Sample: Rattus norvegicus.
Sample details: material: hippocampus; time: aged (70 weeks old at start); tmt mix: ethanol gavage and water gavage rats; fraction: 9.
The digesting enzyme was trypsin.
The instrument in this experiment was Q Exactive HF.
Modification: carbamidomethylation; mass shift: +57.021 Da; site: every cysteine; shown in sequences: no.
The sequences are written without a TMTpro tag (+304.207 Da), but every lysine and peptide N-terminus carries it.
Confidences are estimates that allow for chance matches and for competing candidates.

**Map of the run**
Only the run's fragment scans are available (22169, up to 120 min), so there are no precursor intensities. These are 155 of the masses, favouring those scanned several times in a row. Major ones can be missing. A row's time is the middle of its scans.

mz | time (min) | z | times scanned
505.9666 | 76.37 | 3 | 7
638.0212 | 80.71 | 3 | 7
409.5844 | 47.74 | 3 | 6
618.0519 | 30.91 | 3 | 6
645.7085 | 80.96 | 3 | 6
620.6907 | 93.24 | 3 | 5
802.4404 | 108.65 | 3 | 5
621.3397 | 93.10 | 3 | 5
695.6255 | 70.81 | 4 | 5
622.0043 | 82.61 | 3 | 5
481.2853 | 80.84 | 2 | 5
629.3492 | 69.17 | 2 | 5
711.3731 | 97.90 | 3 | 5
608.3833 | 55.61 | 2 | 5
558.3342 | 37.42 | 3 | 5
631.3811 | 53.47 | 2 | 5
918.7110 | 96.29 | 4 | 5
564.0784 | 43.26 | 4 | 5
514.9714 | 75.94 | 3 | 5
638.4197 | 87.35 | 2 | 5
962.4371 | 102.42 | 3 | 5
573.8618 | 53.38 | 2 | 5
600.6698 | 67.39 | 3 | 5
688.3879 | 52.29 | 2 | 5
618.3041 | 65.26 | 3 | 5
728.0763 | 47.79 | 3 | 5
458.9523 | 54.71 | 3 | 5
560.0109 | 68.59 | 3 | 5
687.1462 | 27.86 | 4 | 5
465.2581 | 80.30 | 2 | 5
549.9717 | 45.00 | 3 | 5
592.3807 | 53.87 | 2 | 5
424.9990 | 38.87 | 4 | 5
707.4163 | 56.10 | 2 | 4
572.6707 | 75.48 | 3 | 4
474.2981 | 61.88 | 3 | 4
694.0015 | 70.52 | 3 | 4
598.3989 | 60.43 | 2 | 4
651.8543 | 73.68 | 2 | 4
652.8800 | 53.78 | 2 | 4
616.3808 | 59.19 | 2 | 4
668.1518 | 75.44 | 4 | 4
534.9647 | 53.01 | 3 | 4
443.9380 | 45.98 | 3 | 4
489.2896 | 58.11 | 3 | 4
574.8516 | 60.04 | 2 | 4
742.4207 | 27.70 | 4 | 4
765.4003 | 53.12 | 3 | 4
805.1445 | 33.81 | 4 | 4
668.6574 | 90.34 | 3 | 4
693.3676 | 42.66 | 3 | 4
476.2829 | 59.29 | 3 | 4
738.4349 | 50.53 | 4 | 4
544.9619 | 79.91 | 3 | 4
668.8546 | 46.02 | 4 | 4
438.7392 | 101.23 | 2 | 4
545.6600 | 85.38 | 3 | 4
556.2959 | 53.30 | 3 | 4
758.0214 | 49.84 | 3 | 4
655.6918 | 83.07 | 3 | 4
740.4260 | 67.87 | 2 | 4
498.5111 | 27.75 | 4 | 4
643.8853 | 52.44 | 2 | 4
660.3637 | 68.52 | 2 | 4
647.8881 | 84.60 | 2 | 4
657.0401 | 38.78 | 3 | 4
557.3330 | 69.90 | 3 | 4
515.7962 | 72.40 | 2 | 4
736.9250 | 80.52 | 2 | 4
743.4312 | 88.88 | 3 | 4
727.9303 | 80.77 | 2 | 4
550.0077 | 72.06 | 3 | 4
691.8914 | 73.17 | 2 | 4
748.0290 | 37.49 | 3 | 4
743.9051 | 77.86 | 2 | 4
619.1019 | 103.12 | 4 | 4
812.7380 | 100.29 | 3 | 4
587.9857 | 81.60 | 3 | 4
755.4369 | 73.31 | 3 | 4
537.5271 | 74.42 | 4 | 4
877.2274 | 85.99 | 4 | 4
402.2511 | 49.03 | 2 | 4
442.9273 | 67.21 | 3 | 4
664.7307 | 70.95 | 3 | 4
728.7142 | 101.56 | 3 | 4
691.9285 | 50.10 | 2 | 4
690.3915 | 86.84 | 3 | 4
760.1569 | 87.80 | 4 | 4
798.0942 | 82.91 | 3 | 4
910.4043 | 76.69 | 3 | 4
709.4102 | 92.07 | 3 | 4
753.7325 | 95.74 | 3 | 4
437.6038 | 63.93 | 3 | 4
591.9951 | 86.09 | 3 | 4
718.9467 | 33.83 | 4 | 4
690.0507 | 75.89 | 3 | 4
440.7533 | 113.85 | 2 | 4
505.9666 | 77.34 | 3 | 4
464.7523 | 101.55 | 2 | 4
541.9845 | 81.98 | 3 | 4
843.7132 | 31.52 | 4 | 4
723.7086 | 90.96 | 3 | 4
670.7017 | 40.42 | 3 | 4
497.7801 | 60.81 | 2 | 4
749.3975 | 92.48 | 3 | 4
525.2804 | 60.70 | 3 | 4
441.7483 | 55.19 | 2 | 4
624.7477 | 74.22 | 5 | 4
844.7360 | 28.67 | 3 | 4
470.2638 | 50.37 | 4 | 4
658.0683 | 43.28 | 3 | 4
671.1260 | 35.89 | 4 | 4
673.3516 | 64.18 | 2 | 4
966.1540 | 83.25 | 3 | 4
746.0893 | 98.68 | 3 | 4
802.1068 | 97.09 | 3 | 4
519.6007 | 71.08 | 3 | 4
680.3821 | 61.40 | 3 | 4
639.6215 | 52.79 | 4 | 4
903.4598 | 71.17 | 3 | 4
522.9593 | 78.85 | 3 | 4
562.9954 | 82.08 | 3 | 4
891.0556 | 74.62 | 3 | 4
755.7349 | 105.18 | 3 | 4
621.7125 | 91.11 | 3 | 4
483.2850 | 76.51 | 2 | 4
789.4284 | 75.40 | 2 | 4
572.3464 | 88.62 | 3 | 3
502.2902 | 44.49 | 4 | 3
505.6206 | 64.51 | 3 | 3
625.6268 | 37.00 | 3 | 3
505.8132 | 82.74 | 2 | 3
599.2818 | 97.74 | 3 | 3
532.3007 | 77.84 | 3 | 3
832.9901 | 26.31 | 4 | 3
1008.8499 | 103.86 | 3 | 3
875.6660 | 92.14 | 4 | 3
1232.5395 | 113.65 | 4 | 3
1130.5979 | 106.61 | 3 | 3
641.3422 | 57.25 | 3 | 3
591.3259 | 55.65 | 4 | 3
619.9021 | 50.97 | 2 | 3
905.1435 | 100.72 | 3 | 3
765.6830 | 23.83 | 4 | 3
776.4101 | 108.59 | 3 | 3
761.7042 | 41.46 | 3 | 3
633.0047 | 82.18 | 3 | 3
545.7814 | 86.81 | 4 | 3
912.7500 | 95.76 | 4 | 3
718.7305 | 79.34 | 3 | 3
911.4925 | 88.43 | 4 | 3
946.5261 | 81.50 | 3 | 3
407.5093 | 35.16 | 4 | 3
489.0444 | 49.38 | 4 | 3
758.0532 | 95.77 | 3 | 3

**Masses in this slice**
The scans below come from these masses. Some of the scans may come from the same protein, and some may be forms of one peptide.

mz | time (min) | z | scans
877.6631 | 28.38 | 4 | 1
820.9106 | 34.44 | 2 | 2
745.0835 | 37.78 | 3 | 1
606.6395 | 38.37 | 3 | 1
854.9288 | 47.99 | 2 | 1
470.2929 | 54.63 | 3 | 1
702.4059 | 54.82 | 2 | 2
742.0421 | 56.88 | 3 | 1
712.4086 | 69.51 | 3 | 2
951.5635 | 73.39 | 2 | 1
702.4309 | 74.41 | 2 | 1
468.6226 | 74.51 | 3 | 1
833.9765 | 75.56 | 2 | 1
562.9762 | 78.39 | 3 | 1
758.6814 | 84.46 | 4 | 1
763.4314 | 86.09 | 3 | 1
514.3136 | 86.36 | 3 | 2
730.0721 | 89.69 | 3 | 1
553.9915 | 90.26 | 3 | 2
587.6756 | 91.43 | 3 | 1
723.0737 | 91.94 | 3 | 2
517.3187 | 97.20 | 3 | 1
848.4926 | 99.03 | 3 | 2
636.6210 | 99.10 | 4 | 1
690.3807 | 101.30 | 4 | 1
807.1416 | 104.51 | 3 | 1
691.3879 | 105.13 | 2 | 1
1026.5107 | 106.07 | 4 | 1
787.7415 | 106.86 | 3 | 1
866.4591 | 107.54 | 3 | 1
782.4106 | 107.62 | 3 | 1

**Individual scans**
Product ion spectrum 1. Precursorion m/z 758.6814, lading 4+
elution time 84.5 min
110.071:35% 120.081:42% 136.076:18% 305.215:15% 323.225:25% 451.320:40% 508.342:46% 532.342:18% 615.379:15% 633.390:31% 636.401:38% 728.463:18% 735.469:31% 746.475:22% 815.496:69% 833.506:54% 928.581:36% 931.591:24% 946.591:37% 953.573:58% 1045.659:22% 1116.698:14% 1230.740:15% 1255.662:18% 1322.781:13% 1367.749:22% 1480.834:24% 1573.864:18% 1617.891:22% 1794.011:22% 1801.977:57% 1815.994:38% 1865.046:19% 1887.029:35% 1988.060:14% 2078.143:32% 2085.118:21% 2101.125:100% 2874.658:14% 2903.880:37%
Peak assignments:
451.32 y1 +K
508.34 y2 +G
636.40 y3 +Q
735.47 y4 +V
931.59 y6 +PV
1367.75 y10
1480.83 y11 +L
1617.89 y12 +H
1801.98 y14 +PS
532.34 b2 +NI
633.39 b3 +T
746.48 b4 +L
833.51 b5 +S
946.59 b6 +L
1045.66 b7 +V
1116.70 b8 +A
1230.74 b9 +N
1815.99 b14
1887.03 b15 +A
2101.13 b17 +VD
615.38 b3-H2O
728.46 b4-H2O
815.50 b5-H2O
928.58 b6-H2O
110.07 immonium H
305.22 tag ion
Assignment: NITLSLVANPSHLEAVDPVVQGK with a sodium ion in place of a proton (+21.982 Da); the site is not settled
Conf.: high, 90%

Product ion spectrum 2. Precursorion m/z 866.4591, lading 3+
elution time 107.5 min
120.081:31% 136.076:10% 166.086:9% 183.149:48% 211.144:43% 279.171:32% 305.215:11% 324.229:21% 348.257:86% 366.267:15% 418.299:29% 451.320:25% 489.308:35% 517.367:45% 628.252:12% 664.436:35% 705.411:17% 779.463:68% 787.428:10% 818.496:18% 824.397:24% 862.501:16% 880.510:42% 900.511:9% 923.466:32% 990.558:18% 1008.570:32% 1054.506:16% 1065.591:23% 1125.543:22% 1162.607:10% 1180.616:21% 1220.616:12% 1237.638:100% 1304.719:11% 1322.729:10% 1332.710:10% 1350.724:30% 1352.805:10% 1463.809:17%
Peak assignments:
166.09 y1 +F
279.17 y2 +L
489.31 y4 +PI
418.30 b1 +I
517.37 b2 +V
664.44 b3 +F
779.46 b4 +D
880.51 b5 +T
1008.57 b6 +Q
1065.59 b7 +G
1180.62 b8 +D
1237.64 b9 +G
1350.72 b10 +I
1463.81 b11 +L
862.50 b5-H2O
990.56 b6-H2O
1162.61 b8-H2O
1220.62 b9-NH3
1332.71 b10-H2O
1322.73 a10
183.15 int PI-CO
211.14 int PI
324.23 int PIL
120.08 immonium F
305.22 tag ion
Assignment: IVFDTQGDGILGAGSCGGVPILF
Conf.: very high, 99%

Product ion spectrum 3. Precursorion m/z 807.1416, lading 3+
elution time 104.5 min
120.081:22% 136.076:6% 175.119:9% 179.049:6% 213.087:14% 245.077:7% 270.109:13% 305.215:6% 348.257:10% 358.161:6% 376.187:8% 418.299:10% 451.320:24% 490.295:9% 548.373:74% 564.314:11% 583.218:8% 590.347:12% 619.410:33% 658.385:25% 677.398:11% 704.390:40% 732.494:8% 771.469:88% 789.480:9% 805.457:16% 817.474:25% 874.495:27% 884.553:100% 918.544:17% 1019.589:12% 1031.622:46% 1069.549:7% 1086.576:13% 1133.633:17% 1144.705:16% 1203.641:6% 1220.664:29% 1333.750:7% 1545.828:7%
Peak assignments:
451.32 y1 +K
548.37 y2 +P
619.41 y3 +A
732.49 y4 +I
490.30 b2 +NA
658.39 b4 +PA
771.47 b5 +I
884.55 b6 +I
1031.62 b7 +F
1144.71 b8 +I
245.08 int DE
358.16 int IDE
376.19 int FID
120.08 immonium F
305.22 tag ion
Assignment: NAPAIIFIDELDAIAPK
Conf.: very high, 99%

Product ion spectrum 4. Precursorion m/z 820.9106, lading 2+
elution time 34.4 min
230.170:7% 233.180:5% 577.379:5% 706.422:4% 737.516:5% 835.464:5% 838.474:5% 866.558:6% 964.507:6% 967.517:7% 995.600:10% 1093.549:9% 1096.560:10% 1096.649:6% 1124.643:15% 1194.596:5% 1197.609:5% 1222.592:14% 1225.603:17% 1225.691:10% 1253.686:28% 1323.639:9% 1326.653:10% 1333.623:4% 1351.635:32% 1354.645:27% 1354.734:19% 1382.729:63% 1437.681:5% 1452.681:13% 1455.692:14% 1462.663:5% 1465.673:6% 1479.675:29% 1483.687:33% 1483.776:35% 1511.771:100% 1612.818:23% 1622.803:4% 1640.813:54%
Peak assignments: no assignments
Assignment: none found

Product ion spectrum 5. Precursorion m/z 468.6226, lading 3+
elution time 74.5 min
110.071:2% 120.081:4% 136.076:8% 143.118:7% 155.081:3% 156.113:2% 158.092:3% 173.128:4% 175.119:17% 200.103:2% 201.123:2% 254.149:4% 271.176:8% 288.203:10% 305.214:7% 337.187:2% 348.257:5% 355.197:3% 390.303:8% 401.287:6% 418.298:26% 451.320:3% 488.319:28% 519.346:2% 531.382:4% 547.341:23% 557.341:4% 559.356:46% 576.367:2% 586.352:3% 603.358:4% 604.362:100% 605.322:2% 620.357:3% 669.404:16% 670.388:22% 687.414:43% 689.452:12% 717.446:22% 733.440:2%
Peak assignments:
175.12 y1 +R
288.20 y2 +L
401.29 y3 +I
488.32 y4 +S
559.36 y5 +A
687.41 y6 +Q
418.30 b1 +L
547.34 b2 +E
604.36 b3 +G
717.45 b4 +I
158.09 y1-NH3
271.18 y2-NH3
669.40 y6-H2O
670.39 y6-NH3
586.35 b3-H2O
390.30 a1
519.35 a2
576.37 a3
689.45 a4
173.13 int SI-CO
200.10 int QA
201.12 int SI
305.21 tag ion
Assignment: LEGIQASILR
Conf.: very high, 99%

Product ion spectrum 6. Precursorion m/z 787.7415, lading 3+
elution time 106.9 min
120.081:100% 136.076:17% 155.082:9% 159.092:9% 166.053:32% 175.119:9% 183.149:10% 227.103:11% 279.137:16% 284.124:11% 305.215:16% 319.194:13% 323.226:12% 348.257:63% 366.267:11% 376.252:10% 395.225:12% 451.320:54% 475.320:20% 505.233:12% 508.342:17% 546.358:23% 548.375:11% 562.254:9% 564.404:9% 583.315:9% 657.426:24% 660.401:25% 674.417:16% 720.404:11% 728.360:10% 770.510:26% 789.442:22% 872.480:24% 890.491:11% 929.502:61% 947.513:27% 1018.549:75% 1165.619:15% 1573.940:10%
Peak assignments:
166.05 y1 +M(+15.99)
279.14 y2 +I
505.23 y4 +PE
562.25 y5 +G
376.25 b1 +A
475.32 b2 +V
546.36 b3 +A
660.40 b4 +N
789.44 b5 +E
890.49 b6 +T
947.51 b7 +G
1018.55 b8 +A
1165.62 b9 +F
872.48 b6-H2O
929.50 b7-H2O
348.26 a1
155.08 int GP
227.10 int PE
284.12 int GPE
120.08 immonium F
305.22 tag ion
Assignment: AVANETGAFFFLINGPEIM(+15.99)
Conf.: very high, 99%

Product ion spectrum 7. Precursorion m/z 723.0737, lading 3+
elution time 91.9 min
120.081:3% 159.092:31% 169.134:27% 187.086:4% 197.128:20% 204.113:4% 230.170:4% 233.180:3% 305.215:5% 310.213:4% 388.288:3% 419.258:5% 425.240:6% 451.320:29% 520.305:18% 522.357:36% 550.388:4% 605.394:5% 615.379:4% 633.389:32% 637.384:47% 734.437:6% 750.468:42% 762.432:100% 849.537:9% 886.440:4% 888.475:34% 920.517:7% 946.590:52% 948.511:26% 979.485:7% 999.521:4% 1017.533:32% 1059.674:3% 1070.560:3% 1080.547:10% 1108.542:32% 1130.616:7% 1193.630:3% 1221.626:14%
Peak assignments:
451.32 y1 +K
522.36 y2 +A
637.38 y3 +D
750.47 y4 +I
849.54 y5 +V
946.59 y6 +P
1059.67 y7 +L
419.26 b1 +N
520.31 b2 +T
633.39 b3 +L
762.43 b4 +E
948.51 b5 +W
1108.54 b6 +C
1221.63 b7 +L
615.38 b3-H2O
605.39 a3
734.44 a4
920.52 a5
1080.55 a6
1193.63 a7
169.13 int PV-CO
197.13 int PV
310.21 int LPV
425.24 int PVID
159.09 immonium W
305.22 tag ion
Assignment: NTLEWCLPVIDAK
Conf.: very high, 99%

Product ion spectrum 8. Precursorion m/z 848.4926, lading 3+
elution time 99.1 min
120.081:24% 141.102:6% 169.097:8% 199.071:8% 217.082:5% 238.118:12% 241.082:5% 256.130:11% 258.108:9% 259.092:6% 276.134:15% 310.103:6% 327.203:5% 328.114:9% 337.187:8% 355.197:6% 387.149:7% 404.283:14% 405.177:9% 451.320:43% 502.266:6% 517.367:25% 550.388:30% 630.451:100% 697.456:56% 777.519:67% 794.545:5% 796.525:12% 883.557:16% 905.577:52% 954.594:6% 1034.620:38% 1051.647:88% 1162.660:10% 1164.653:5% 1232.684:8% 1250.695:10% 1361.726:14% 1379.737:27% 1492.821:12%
Peak assignments:
451.32 y1 +K
550.39 y2 +V
697.46 y3 +F
796.53 y4 +V
883.56 y5 +S
954.59 y6 +A
1051.65 y7 +P
404.28 b1 +V
517.37 b2 +L
630.45 b3 +I
777.52 b4 +F
905.58 b5 +Q
1034.62 b6 +E
1250.70 b8 +ES
1379.74 b9 +E
1492.82 b10 +I
1232.68 b8-H2O
1361.73 b9-H2O
141.10 int PA-CO
169.10 int PA
199.07 int ES-H2O
217.08 int ES
238.12 int PAS-H2O
241.08 int EE-H2O
256.13 int PAS
258.11 int QE
259.09 int EE
276.13 int FQ
355.20 int PASV
387.15 int QEE
405.18 int FQE
502.27 int PASVF
120.08 immonium F
Assignment: VLIFQEESEIPASVFVK
Conf.: very high, 99%

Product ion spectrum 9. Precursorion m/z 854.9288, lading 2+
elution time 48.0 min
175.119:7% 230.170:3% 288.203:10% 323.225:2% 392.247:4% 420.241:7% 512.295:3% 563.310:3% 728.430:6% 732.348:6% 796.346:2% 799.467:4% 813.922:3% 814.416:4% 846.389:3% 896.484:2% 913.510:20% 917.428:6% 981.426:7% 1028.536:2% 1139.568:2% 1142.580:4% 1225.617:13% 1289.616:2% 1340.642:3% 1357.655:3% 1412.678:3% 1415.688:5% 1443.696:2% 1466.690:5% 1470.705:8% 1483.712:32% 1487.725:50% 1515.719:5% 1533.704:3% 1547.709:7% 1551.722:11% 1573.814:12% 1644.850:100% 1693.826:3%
Peak assignments:
175.12 y1 +R
288.20 y2 +I
728.43 y6
799.47 y7 +A
913.51 y8 +N
1028.54 y9 +D
1142.58 y10 +N
1289.62 y11 +M(+15.99)
420.24 b1 +D
796.35 b4 +M(+15.99)ND
981.43 b6 +NA
896.48 y8-NH3
1225.62 y11-CH4SO
732.35 b4-CH4SO
846.39 b5-CH4SO
917.43 b6-CH4SO
1357.66 b10-CH4SO
392.25 a1
Assignment: DM(+15.99)NDNAPTIEIR
Conf.: very high, 99%

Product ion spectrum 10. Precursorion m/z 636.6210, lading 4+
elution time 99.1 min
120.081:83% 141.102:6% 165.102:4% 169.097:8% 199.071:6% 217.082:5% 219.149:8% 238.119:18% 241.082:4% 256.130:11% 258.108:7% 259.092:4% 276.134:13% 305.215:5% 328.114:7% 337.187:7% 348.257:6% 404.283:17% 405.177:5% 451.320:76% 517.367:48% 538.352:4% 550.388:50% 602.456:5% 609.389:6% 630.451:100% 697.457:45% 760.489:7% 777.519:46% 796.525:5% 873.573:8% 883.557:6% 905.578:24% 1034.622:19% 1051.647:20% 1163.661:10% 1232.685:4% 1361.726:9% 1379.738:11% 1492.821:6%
The same neutral mass as scan 8, in a different charge state and at about the same time. The peaks in common include that scan's b9, b10, y1, y2, y3, y4, y5 and y7.
Peak assignments:
451.32 y1 +K
550.39 y2 +V
697.46 y3 +F
796.53 y4 +V
883.56 y5 +S
1051.65 y7 +PA
404.28 b1 +V
517.37 b2 +L
630.45 b3 +I
777.52 b4 +F
905.58 b5 +Q
1034.62 b6 +E
1163.66 b7 +E
1379.74 b9 +SE
1492.82 b10 +I
1232.69 b8-H2O
1361.73 b9-H2O
602.46 a3
141.10 int PA-CO
169.10 int PA
199.07 int ES-H2O
217.08 int ES
238.12 int PAS-H2O
241.08 int EE-H2O
256.13 int PAS
258.11 int QE
259.09 int EE
276.13 int FQ
405.18 int FQE
120.08 immonium F
305.22 tag ion
Assignment: VLIFQEESEIPASVFVK
Conf.: very high, 99%

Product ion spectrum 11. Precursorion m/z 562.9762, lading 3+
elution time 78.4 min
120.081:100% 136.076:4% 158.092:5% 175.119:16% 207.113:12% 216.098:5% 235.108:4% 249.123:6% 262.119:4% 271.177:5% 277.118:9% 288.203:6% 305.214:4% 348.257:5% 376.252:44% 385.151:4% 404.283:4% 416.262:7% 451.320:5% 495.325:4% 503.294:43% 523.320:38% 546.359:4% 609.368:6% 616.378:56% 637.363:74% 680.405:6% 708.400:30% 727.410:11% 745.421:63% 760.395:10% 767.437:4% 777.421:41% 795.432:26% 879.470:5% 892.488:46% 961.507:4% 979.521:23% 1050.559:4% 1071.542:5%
Peak assignments:
175.12 y1 +R
288.20 y2 +L
416.26 y3 +Q
503.29 y4 +S
616.38 y5 +L
745.42 y6 +E
892.49 y7 +F
979.52 y8 +S
1050.56 y9 +A
376.25 b1 +A
523.32 b2 +F
637.36 b3 +N
708.40 b4 +A
795.43 b5 +S
1071.54 b7 +FE
158.09 y1-NH3
271.18 y2-NH3
727.41 y6-H2O
961.51 y8-H2O
777.42 b5-H2O
348.26 a1
495.33 a2
609.37 a3
680.41 a4
767.44 a5
207.11 int SF-CO
216.10 int SQ
235.11 int SF
249.12 int FE-CO
262.12 int FN
277.12 int FE
120.08 immonium F
305.21 tag ion
Assignment: AFNASFELSQLR
Conf.: very high, 99%

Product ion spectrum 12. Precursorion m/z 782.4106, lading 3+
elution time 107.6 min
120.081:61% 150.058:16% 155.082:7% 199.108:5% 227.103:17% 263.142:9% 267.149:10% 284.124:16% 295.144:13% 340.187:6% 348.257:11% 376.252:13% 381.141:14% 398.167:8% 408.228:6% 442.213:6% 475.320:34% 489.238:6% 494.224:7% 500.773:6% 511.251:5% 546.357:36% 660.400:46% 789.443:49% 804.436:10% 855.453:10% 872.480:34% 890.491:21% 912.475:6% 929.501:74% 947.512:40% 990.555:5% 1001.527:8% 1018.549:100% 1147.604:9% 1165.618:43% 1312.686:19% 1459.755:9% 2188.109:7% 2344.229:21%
Relative to scan 6, the neutral mass is about 15.99 Da lighter. Recurring here: scan 6's b2, b3, b4, b5, b6, b7, b8 and b9. Moved by the same mass: scan 6's y1 to 150.06, y2 to 263.14, y4 to 489.24.
Peak assignments:
150.06 y1 +M
263.14 y2 +I
489.24 y4 +PE
376.25 b1 +A
475.32 b2 +V
546.36 b3 +A
660.40 b4 +N
789.44 b5 +E
890.49 b6 +T
947.51 b7 +G
1018.55 b8 +A
1165.62 b9 +F
1312.69 b10 +F
1459.76 b11 +F
872.48 b6-H2O
929.50 b7-H2O
1001.53 b8-NH3
1147.60 b9-H2O
348.26 a1
990.56 a8
155.08 int GP
199.11 int PE-CO
227.10 int PE
267.15 int FF-CO
284.12 int GPE
295.14 int FF
340.19 int PEI
398.17 int NGPE
408.23 int FFL
442.21 int FFF
120.08 immonium F
Assignment: AVANETGAFFFLINGPEIM
Conf.: very high, 99%

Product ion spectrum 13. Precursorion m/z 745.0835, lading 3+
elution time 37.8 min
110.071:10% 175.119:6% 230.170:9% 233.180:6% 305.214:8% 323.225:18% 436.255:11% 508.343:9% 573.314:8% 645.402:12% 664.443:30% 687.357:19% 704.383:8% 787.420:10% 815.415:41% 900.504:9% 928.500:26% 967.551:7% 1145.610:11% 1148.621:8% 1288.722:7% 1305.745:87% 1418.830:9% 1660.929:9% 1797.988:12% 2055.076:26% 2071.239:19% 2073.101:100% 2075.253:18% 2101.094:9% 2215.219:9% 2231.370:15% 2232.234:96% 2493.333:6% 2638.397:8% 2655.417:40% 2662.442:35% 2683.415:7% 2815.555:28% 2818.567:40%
Peak assignments:
175.12 y1 +R
664.44 y3 +GK
967.55 y6 +TSD
1305.75 y9 +PQI
1418.83 y10 +I
1660.93 y12 +NQ
1797.99 y13 +H
436.26 b1 +M
573.31 b2 +H
687.36 b3 +N
815.42 b4 +Q
928.50 b5 +I
1288.72 y9-NH3
787.42 a4
900.50 a5
110.07 immonium H
305.21 tag ion
Assignment: MHNQIPQITSDGKR
Conf.: very high, 99%

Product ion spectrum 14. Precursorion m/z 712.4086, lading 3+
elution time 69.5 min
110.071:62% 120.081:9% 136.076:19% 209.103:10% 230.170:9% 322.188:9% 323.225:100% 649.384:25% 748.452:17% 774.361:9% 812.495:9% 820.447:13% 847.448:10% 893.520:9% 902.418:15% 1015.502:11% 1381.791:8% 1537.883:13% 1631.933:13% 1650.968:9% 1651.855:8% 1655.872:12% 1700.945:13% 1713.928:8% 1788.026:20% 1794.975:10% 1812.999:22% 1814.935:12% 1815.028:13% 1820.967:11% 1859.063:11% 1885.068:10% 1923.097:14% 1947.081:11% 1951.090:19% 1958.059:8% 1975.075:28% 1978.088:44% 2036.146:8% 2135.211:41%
Peak assignments:
322.19 y2 +FR
649.38 b4
748.45 b5 +V
893.52 b6-H2O
2135.21 precursor
120.08 immonium F
136.08 immonium Y
Assignment: SISGVYVQNKEFR
Conf.: high, 90%

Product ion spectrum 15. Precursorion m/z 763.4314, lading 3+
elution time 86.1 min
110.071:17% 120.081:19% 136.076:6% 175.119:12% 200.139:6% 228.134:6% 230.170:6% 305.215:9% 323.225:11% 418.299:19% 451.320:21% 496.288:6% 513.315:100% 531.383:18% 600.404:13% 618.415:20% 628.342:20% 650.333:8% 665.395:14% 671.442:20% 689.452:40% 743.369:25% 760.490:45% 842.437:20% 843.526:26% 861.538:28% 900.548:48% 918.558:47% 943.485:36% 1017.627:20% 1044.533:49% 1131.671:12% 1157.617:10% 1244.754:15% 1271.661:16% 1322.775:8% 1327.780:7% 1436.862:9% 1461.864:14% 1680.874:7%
Peak assignments:
175.12 y1 +R
513.32 y4 +PIQ
628.34 y5 +D
743.37 y6 +D
842.44 y7 +V
943.49 y8 +T
1044.53 y9 +T
1157.62 y10 +L
1271.66 y11 +N
418.30 b1 +L
531.38 b2 +I
618.42 b3 +S
689.45 b4 +A
760.49 b5 +A
861.54 b6 +T
918.56 b7 +G
1017.63 b8 +V
1131.67 b9 +N
1244.75 b10 +L
496.29 y4-NH3
600.40 b3-H2O
671.44 b4-H2O
843.53 b6-H2O
900.55 b7-H2O
1327.78 b11-H2O
200.14 int NL-CO
228.13 int NL
305.22 tag ion
Assignment: LISAATGVNLTTVDDPIQR
Conf.: very high, 99%

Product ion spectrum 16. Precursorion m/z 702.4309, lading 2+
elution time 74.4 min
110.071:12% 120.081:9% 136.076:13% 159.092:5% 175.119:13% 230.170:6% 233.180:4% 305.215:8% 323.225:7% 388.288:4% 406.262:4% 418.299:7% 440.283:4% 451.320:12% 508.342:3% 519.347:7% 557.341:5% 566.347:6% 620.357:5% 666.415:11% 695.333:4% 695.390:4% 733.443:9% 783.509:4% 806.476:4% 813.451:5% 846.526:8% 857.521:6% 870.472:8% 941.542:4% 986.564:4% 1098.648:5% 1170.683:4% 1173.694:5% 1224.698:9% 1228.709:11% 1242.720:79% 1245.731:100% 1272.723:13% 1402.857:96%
Peak assignments:
175.12 y1 +R
857.52 y8
986.56 y9 +E
418.30 b1 +L
1098.65 b8-H2O
519.35 a2
305.22 tag ion
Assignment: LEGIQASILR
Conf.: high, 90%

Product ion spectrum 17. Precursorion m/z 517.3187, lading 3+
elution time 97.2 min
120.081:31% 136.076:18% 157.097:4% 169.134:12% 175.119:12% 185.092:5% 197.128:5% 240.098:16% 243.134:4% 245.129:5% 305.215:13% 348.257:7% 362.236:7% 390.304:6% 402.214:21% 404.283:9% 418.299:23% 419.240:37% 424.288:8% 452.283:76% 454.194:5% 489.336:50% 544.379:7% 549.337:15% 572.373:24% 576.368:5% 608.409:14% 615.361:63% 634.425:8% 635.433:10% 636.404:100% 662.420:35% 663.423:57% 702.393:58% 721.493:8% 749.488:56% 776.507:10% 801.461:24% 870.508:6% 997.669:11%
Peak assignments:
175.12 y1 +R
419.24 y3 +PF
615.36 y5 +PV
702.39 y6 +S
801.46 y7 +V
418.30 b1 +L
489.34 b2 +A
636.40 b3 +F
749.49 b4 +L
402.21 y3-NH3
390.30 a1
608.41 a3
721.49 a4
157.10 int SP-CO
169.13 int PV-CO
185.09 int SP
197.13 int PV
245.13 int PF
120.08 immonium F
305.22 tag ion
Assignment: LAFLVSPVPFR
Conf.: very high, 99%

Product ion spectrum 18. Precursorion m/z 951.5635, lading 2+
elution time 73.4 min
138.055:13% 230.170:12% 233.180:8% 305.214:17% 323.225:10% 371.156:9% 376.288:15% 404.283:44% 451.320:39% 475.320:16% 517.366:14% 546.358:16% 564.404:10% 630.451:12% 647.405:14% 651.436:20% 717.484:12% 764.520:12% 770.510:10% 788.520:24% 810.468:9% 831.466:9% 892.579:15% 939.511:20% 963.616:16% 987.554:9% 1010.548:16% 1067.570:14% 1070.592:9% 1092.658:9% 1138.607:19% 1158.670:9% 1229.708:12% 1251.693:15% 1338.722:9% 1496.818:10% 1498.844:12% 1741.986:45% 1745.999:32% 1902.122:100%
Peak assignments:
451.32 y1 +K
564.40 y2 +L
651.44 y3 +S
764.52 y4 +L
892.58 y6 +GA
963.62 y7 +A
1092.66 y8 +E
1498.84 y12
404.28 b1 +V
475.32 b2 +A
546.36 b3 +A
647.41 b4 +T
810.47 b5 +Y
939.51 b6 +E
1010.55 b7 +A
1067.57 b8 +G
1138.61 b9 +A
1251.69 b10 +L
1338.72 b11 +S
376.29 a1
1902.12 precursor
305.21 tag ion
Assignment: VAATYEAGALSLK
Conf.: very high, 99%

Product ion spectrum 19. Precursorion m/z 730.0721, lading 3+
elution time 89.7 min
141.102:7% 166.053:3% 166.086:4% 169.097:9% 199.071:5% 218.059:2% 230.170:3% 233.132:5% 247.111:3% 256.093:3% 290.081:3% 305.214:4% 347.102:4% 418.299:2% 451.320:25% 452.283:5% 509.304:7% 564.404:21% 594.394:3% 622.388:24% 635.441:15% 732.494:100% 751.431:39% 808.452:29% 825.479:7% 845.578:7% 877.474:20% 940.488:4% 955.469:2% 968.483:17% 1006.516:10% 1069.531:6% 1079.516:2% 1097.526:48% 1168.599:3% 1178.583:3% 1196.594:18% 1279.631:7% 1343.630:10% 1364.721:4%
Peak assignments:
451.32 y1 +K
564.40 y2 +L
635.44 y3 +A
732.49 y4 +P
845.58 y5 +I
452.28 b1 +F
509.30 b2 +G
622.39 b3 +L
751.43 b4 +E
808.45 b5 +G
968.48 b6 +C
1097.53 b7 +E
1196.59 b8 +V
1343.63 b9 +M(+15.99)
1079.52 b7-H2O
1178.58 b8-H2O
1279.63 b9-CH4SO
594.39 a3
940.49 a6
1069.53 a7
1168.60 a8
141.10 int PA-CO
169.10 int PA
218.06 int GC
247.11 int VM(+15.99)
290.08 int CE
347.10 int EGC
305.21 tag ion
Assignment: FGLEGCEVM(+15.99)IPALK
Conf.: very high, 99%

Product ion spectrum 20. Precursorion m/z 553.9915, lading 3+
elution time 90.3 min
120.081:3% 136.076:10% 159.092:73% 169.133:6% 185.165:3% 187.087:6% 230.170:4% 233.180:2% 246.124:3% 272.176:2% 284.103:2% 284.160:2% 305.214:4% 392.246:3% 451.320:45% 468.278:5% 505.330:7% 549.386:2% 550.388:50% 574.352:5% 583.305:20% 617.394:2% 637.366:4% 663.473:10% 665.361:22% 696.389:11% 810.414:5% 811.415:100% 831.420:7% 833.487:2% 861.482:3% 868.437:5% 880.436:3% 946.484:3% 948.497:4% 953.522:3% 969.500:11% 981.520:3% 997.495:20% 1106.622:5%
Peak assignments:
451.32 y1 +K
550.39 y2 +V
663.47 y3 +L
468.28 b1 +Y
583.31 b2 +D
696.39 b3 +L
811.42 b4 +D
997.50 b5 +W
969.50 a5
136.08 immonium Y
159.09 immonium W
305.21 tag ion
Assignment: YDLDWLVK
Conf.: very high, 99%

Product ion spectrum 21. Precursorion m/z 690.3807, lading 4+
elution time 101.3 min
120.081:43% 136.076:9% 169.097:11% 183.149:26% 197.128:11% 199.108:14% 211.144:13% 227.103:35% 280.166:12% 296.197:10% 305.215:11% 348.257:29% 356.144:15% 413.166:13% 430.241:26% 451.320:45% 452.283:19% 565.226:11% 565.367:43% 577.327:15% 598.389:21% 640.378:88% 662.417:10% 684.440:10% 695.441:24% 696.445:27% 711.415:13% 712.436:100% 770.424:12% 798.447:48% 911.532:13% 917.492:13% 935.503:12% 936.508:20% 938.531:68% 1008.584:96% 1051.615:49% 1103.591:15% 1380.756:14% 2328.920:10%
Peak assignments:
430.24 y4
640.38 y6 +PL
711.42 y7 +A
798.45 y8 +S
911.53 y9 +L
1008.58 y10 +P
452.28 b1 +F
565.37 b2 +L
712.44 b3 +F
938.53 b5 +PE
1051.62 b6 +L
684.44 a3
169.10 int AP
183.15 int LP-CO
197.13 int VP
199.11 int PT
211.14 int LP
227.10 int PE
356.14 int PEE
413.17 int PEEG
120.08 immonium F
305.22 tag ion
Assignment: FLFPELPEEGSTVPLSAPLPTGR
Conf.: very high, 99%

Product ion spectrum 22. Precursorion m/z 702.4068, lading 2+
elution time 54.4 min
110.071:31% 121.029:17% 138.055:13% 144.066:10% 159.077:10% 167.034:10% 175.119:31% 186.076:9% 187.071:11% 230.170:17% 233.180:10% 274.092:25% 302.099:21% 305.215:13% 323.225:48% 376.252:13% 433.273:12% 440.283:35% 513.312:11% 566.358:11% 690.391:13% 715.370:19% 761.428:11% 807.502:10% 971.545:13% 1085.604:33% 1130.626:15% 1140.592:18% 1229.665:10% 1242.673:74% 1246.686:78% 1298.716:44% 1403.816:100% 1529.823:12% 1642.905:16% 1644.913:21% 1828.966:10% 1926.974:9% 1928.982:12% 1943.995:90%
Peak assignments:
175.12 y1 +R
971.55 y8
433.27 b1 +Q
690.39 b3 +WA
761.43 b4 +A
1130.63 b7 +QQL
1403.82 precursor
305.22 tag ion
Assignment: QWAAQQLVR
Conf.: high, 90%

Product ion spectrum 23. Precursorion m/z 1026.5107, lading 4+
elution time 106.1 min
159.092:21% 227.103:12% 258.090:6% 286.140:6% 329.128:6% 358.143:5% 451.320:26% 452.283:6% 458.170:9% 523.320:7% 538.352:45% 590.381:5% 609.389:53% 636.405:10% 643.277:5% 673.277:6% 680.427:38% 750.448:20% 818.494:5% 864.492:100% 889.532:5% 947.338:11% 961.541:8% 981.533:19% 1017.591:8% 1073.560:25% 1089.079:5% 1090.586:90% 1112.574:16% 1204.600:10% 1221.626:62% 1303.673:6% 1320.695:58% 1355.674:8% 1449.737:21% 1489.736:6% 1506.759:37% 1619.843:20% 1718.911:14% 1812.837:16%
Peak assignments:
451.32 y1 +K
538.35 y2 +S
609.39 y3 +A
680.43 y4 +A
981.53 y6 +DW
1112.57 y7 +M
1355.67 y9 +GW
1812.84 y13
452.28 b1 +F
523.32 b2 +A
636.41 b3 +L
750.45 b4 +N
864.49 b5 +N
961.54 b6 +P
1090.59 b7 +E
1221.63 b8 +M
1320.70 b9 +V
1449.74 b10 +E
1506.76 b11 +G
1619.84 b12 +L
1718.91 b13 +V
1073.56 b7-NH3
1204.60 b8-NH3
1303.67 b9-NH3
1489.74 b11-NH3
227.10 int PE
258.09 int PC
286.14 int VEG
329.13 int PCA
358.14 int PEM
458.17 int PCAE
643.28 int PEMVEG
159.09 immonium W
Assignment: FALNNPEMVEGLVLMNVNPCAEGWMDWAASK selected as M+1
Conf.: high, 95%

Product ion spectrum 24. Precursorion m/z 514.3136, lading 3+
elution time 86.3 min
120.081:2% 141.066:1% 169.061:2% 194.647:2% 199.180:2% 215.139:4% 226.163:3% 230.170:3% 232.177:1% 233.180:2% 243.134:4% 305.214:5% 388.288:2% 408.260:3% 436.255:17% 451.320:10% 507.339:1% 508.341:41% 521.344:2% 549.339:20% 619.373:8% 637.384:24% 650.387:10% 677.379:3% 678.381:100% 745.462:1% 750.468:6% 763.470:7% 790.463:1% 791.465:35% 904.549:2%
Peak assignments:
451.32 y1 +K
226.16 y1++
508.34 y2 +G
637.38 y3 +E
750.47 y4 +L
436.26 b1 +M
549.34 b2 +L
678.38 b3 +E
791.47 b4 +I
904.55 b5 +L
619.37 y3-H2O
408.26 a1
521.34 a2
650.39 a3
763.47 a4
215.14 int LE-CO
243.13 int LE
305.21 tag ion
Assignment: MLEILEGK
Conf.: very high, 99%

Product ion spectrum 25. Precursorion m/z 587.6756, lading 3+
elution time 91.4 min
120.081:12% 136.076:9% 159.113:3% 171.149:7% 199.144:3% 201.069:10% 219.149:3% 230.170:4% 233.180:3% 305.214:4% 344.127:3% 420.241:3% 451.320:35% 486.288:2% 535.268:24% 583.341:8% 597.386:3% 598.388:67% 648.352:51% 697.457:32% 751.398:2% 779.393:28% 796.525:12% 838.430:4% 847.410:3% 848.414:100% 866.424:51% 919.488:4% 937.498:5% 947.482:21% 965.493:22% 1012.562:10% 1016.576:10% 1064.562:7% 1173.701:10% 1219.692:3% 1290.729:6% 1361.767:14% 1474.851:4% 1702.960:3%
Peak assignments:
451.32 y1 +K
598.39 y2 +F
697.46 y3 +V
796.53 y4 +V
420.24 b1 +D
535.27 b2 +D
648.35 b3 +L
779.39 b4 +M
866.42 b5 +S
965.49 b6 +V
1064.56 b7 +V
848.41 b5-H2O
947.48 b6-H2O
751.40 a4
838.43 a5
937.50 a6
171.15 int VV-CO
199.14 int VV
120.08 immonium F
305.21 tag ion
Assignment: DDLMSVVVFK
Conf.: very high, 99%

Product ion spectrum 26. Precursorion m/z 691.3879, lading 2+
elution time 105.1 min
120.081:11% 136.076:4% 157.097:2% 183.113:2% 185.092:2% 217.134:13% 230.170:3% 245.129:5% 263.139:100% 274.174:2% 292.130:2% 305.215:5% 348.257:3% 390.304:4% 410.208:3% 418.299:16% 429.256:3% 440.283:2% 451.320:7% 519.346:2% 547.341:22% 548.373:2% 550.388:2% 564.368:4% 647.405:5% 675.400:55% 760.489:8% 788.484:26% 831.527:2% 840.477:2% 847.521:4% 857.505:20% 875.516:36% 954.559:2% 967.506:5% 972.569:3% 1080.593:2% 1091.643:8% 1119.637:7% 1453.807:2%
Peak assignments:
263.14 y2 +PF
410.21 y3 +F
418.30 b1 +L
547.34 b2 +E
675.40 b3 +Q
788.48 b4 +I
875.52 b5 +S
972.57 b6 +P
1119.64 b7 +F
245.13 y2-H2O
857.51 b5-H2O
954.56 b6-H2O
390.30 a1
519.35 a2
647.41 a3
760.49 a4
847.52 a5
1091.64 a7
157.10 int SP-CO
185.09 int SP
120.08 immonium F
305.22 tag ion
Assignment: LEQISPFPF
Conf.: low, 50%
Other possibilities: IEQLSPFPF (low, 50%)

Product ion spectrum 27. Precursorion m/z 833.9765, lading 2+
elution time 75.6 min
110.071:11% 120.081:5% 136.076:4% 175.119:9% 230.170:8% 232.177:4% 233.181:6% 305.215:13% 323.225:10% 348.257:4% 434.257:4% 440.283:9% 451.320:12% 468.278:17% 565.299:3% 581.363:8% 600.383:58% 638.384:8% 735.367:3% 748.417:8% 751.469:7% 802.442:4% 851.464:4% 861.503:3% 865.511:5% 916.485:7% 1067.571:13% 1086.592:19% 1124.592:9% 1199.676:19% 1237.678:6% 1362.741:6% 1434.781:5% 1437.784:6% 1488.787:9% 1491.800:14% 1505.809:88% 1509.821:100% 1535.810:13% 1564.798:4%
Peak assignments:
175.12 y1 +R
600.38 y6
802.44 y8 +SD
916.49 y9 +N
1086.59 y11 +GI
1199.68 y12 +L
468.28 b1 +Y
581.36 b2 +L
638.38 b3 +G
751.47 b4 +I
865.51 b5 +N
1067.57 b7 +SD
1124.59 b8 +G
1237.68 b9 +L
440.28 a1
136.08 immonium Y
305.22 tag ion
Assignment: YLGINSDGLVVGR
Conf.: very high, 99%

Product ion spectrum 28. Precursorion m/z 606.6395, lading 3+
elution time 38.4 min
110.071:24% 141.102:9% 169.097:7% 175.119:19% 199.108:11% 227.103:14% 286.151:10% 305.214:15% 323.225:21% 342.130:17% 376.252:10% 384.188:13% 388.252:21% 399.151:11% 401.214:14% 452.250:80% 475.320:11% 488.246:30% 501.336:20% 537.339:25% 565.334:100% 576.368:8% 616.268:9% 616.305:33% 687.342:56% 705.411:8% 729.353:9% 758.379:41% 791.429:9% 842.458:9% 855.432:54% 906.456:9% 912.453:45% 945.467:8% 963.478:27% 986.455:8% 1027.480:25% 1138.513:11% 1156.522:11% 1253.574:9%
Peak assignments:
175.12 y1 +R
401.21 y3 +PE
488.25 y4 +S
616.31 y5 +Q
687.34 y6 +A
758.38 y7 +A
855.43 y8 +P
912.45 y9 +G
1027.48 y10 +D
1156.52 y11 +E
1253.57 y12 +P
452.25 b1 +M(+15.99)
565.33 b2 +I
791.43 b4 +PE
906.46 b5 +D
963.48 b6 +G
286.15 y2-H2O
384.19 y3-NH3
1138.51 y11-H2O
501.34 b2-CH4SO
842.46 b5-CH4SO
945.47 b6-H2O
537.34 a2
141.10 int PA-CO
169.10 int PA
199.11 int PE-CO
227.10 int PE
342.13 int PED
399.15 int PEDG
305.21 tag ion
Assignment: M(+15.99)IPEDGPAAQSPER
Conf.: very high, 99%

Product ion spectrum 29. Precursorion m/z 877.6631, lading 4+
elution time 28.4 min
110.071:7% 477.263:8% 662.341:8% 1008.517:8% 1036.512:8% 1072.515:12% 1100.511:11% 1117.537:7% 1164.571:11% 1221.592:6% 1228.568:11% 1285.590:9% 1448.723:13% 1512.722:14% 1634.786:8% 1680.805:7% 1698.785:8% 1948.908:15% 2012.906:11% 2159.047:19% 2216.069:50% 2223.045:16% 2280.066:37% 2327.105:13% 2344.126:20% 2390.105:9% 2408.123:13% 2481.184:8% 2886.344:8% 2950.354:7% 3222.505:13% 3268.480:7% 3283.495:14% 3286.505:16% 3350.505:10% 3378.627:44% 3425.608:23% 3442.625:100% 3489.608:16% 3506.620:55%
Peak assignments:
1512.72 y15
1698.79 y17 +GE
2012.91 y20 +GQE
2223.05 y22 +PI
2280.07 y23 +G
2408.12 y24 +Q
477.26 b2 +GD
662.34 b4 +QG
1100.51 b8
1228.57 b9 +Q
1285.59 b10 +G
1680.81 b14
1448.72 y15-CH4SO
1634.79 y17-CH4SO
1948.91 y20-CH4SO
2159.05 y22-CH4SO
2216.07 y23-CH4SO
2344.13 y24-CH4SO
2390.11 y24-H2O
2481.18 y25-CH4SO
1036.51 b8-CH4SO
1164.57 b9-CH4SO
1221.59 b10-CH4SO
1072.52 a8
110.07 immonium H
Assignment: GDQGPM(+15.99)GHQGPIGQEGEPGRP(+15.99)GSP(+15.99)GLP(+15.99)GM(+15.99)P(+15.99)GR
Conf.: very low, 25%

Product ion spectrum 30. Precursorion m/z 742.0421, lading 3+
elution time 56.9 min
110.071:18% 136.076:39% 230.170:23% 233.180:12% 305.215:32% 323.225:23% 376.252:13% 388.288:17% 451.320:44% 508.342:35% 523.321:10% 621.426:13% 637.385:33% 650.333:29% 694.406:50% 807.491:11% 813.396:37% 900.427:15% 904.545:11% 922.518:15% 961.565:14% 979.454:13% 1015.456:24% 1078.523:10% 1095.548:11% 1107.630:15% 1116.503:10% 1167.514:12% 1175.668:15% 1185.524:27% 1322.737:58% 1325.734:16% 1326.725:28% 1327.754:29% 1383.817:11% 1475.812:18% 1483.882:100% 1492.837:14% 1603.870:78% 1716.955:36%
Peak assignments:
451.32 y1 +K
637.39 y3 +GE
694.41 y4 +G
807.49 y5 +L
922.52 y6 +D
650.33 b3 +EDT
813.40 b4 +Y
900.43 b5 +S
1015.46 b6 +D
1116.50 b7 +T
1185.52 b8-H2O
136.08 immonium Y
305.22 tag ion
Assignment: EDTYSDTSVDLGGEK
Conf.: very high, 98%

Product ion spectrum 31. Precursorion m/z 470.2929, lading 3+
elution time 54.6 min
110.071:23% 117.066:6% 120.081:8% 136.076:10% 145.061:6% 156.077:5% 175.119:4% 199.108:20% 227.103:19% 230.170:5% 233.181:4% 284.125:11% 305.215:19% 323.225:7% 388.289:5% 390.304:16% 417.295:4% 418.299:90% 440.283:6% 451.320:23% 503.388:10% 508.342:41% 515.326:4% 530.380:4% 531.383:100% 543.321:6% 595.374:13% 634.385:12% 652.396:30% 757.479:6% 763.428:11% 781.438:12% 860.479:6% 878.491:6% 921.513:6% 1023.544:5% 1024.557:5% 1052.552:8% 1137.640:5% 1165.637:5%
Peak assignments:
451.32 y1 +K
508.34 y2 +G
595.37 y3 +S
652.40 y4 +G
781.44 y5 +E
878.49 y6 +P
418.30 b1 +L
531.38 b2 +I
757.48 b4 +PE
634.39 y4-H2O
763.43 y5-H2O
860.48 y6-H2O
390.30 a1
503.39 a2
117.07 int GS-CO
145.06 int GS
199.11 int PE-CO
227.10 int PE
284.13 int PEG
305.22 tag ion
Assignment: LIPEGSGK
Conf.: very high, 99%

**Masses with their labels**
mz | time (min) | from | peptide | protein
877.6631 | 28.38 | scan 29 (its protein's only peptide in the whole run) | GDQGPM(+15.99)GHQGPIGQEGEPGRP(+15.99)GSP(+15.99)GLP(+15.99)GM(+15.99)P(+15.99)GR (only a guess) | Col4a2, if the peptide is right (rests on one peptide)
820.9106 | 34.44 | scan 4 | unlabelled | -
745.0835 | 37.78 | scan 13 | MHNQIPQITSDGKR | Ddx1
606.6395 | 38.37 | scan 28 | M(+15.99)IPEDGPAAQSPER | Ogdhl
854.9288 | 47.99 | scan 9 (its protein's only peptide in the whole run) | DM(+15.99)NDNAPTIEIR | Pcdh1 (rests on one peptide)
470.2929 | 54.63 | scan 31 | LIPEGSGK | Nup133
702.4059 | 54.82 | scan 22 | QWAAQQLVR | Herc1
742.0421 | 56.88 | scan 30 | EDTYSDTSVDLGGEK | Nup133
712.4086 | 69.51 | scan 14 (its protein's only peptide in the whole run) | SISGVYVQNKEFR | Nasp (rests on one peptide)
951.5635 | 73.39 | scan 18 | VAATYEAGALSLK | Als2
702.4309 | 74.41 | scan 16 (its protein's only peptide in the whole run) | LEGIQASILR | Fibcd1 (rests on one peptide)
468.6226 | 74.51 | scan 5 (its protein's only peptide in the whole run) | LEGIQASILR | Fibcd1 (rests on one peptide)
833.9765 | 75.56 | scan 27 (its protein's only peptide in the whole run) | YLGINSDGLVVGR | Frg1 (rests on one peptide)
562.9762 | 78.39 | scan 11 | AFNASFELSQLR | Bltp3b
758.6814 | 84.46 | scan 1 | NITLSLVANPSHLEAVDPVVQGK with a sodium ion in place of a proton (+21.982 Da) (unlocalised) | Ogdhl
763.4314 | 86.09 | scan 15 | LISAATGVNLTTVDDPIQR | Herc1
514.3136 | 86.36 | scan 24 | MLEILEGK | Eif4g2
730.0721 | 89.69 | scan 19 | FGLEGCEVM(+15.99)IPALK | Ogdhl
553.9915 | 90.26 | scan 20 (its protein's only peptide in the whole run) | YDLDWLVK | Tmlhe (rests on one peptide)
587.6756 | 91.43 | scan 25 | DDLMSVVVFK | Bltp3b
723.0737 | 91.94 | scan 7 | NTLEWCLPVIDAK | Arcn1
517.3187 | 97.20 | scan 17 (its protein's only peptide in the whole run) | LAFLVSPVPFR | Sorbs2 (rests on one peptide)
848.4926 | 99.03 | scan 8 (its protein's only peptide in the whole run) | VLIFQEESEIPASVFVK | Cavin2 (rests on one peptide)
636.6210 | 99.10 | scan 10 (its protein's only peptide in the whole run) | VLIFQEESEIPASVFVK | Cavin2 (rests on one peptide)
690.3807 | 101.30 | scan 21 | FLFPELPEEGSTVPLSAPLPTGR | Als2
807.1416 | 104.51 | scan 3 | NAPAIIFIDELDAIAPK | Vcp
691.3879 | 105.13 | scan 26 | LEQISPFPF (I or L uncertain) | Ogdhl (or a close relative)
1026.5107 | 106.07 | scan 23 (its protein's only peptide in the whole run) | FALNNPEMVEGLVLMNVNPCAEGWMDWAASK selected as M+1 | Ndrg1 (rests on one peptide)
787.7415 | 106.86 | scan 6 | AVANETGAFFFLINGPEIM(+15.99) | Vcp
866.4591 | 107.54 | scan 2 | IVFDTQGDGILGAGSCGGVPILF | Nup133
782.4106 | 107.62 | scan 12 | AVANETGAFFFLINGPEIM | Vcp

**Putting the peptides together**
- Scans 1, 19, 26 and 28: 4 peptides of 2-oxoglutarate dehydrogenase-like, mitochondrial (Ogdhl, D3ZQD3). These scans cover residues 265-278, 352-374, 870-883 and 916-924 of its 1010 residues. 1 of the peptides could also come from a close relative.
- Scans 2, 30 and 31: 3 peptides of Nuclear pore complex protein Nup133 (Nup133, D3Z8B2). These scans cover residues 192-206, 231-238 and 441-463 of its 1154 residues.
- Scans 3, 6 and 12: 2 peptides of Transitional endoplasmic reticulum ATPase (Vcp, P46462). These scans cover residues 257-275 and 296-312 of its 806 residues.
- Scans 11 and 25: 2 peptides of Similar to CG31653-PA, isoform CRA_a (Bltp3b, A6IFS5). These scans cover residues 140-151 and 1185-1194 of its 1467 residues.
- Scans 15 and 22: 2 peptides of HECT and RLD domain containing E3 ubiquitin protein ligase family member 1 (Herc1, A0A0G2JTT6). These scans cover residues 3283-3301 and 3393-3401 of its 4869 residues.
- Scans 18 and 21: 2 peptides of Alsin (Als2, P0C5Y8). These scans cover residues 401-413 and 1422-1444 of its 1651 residues.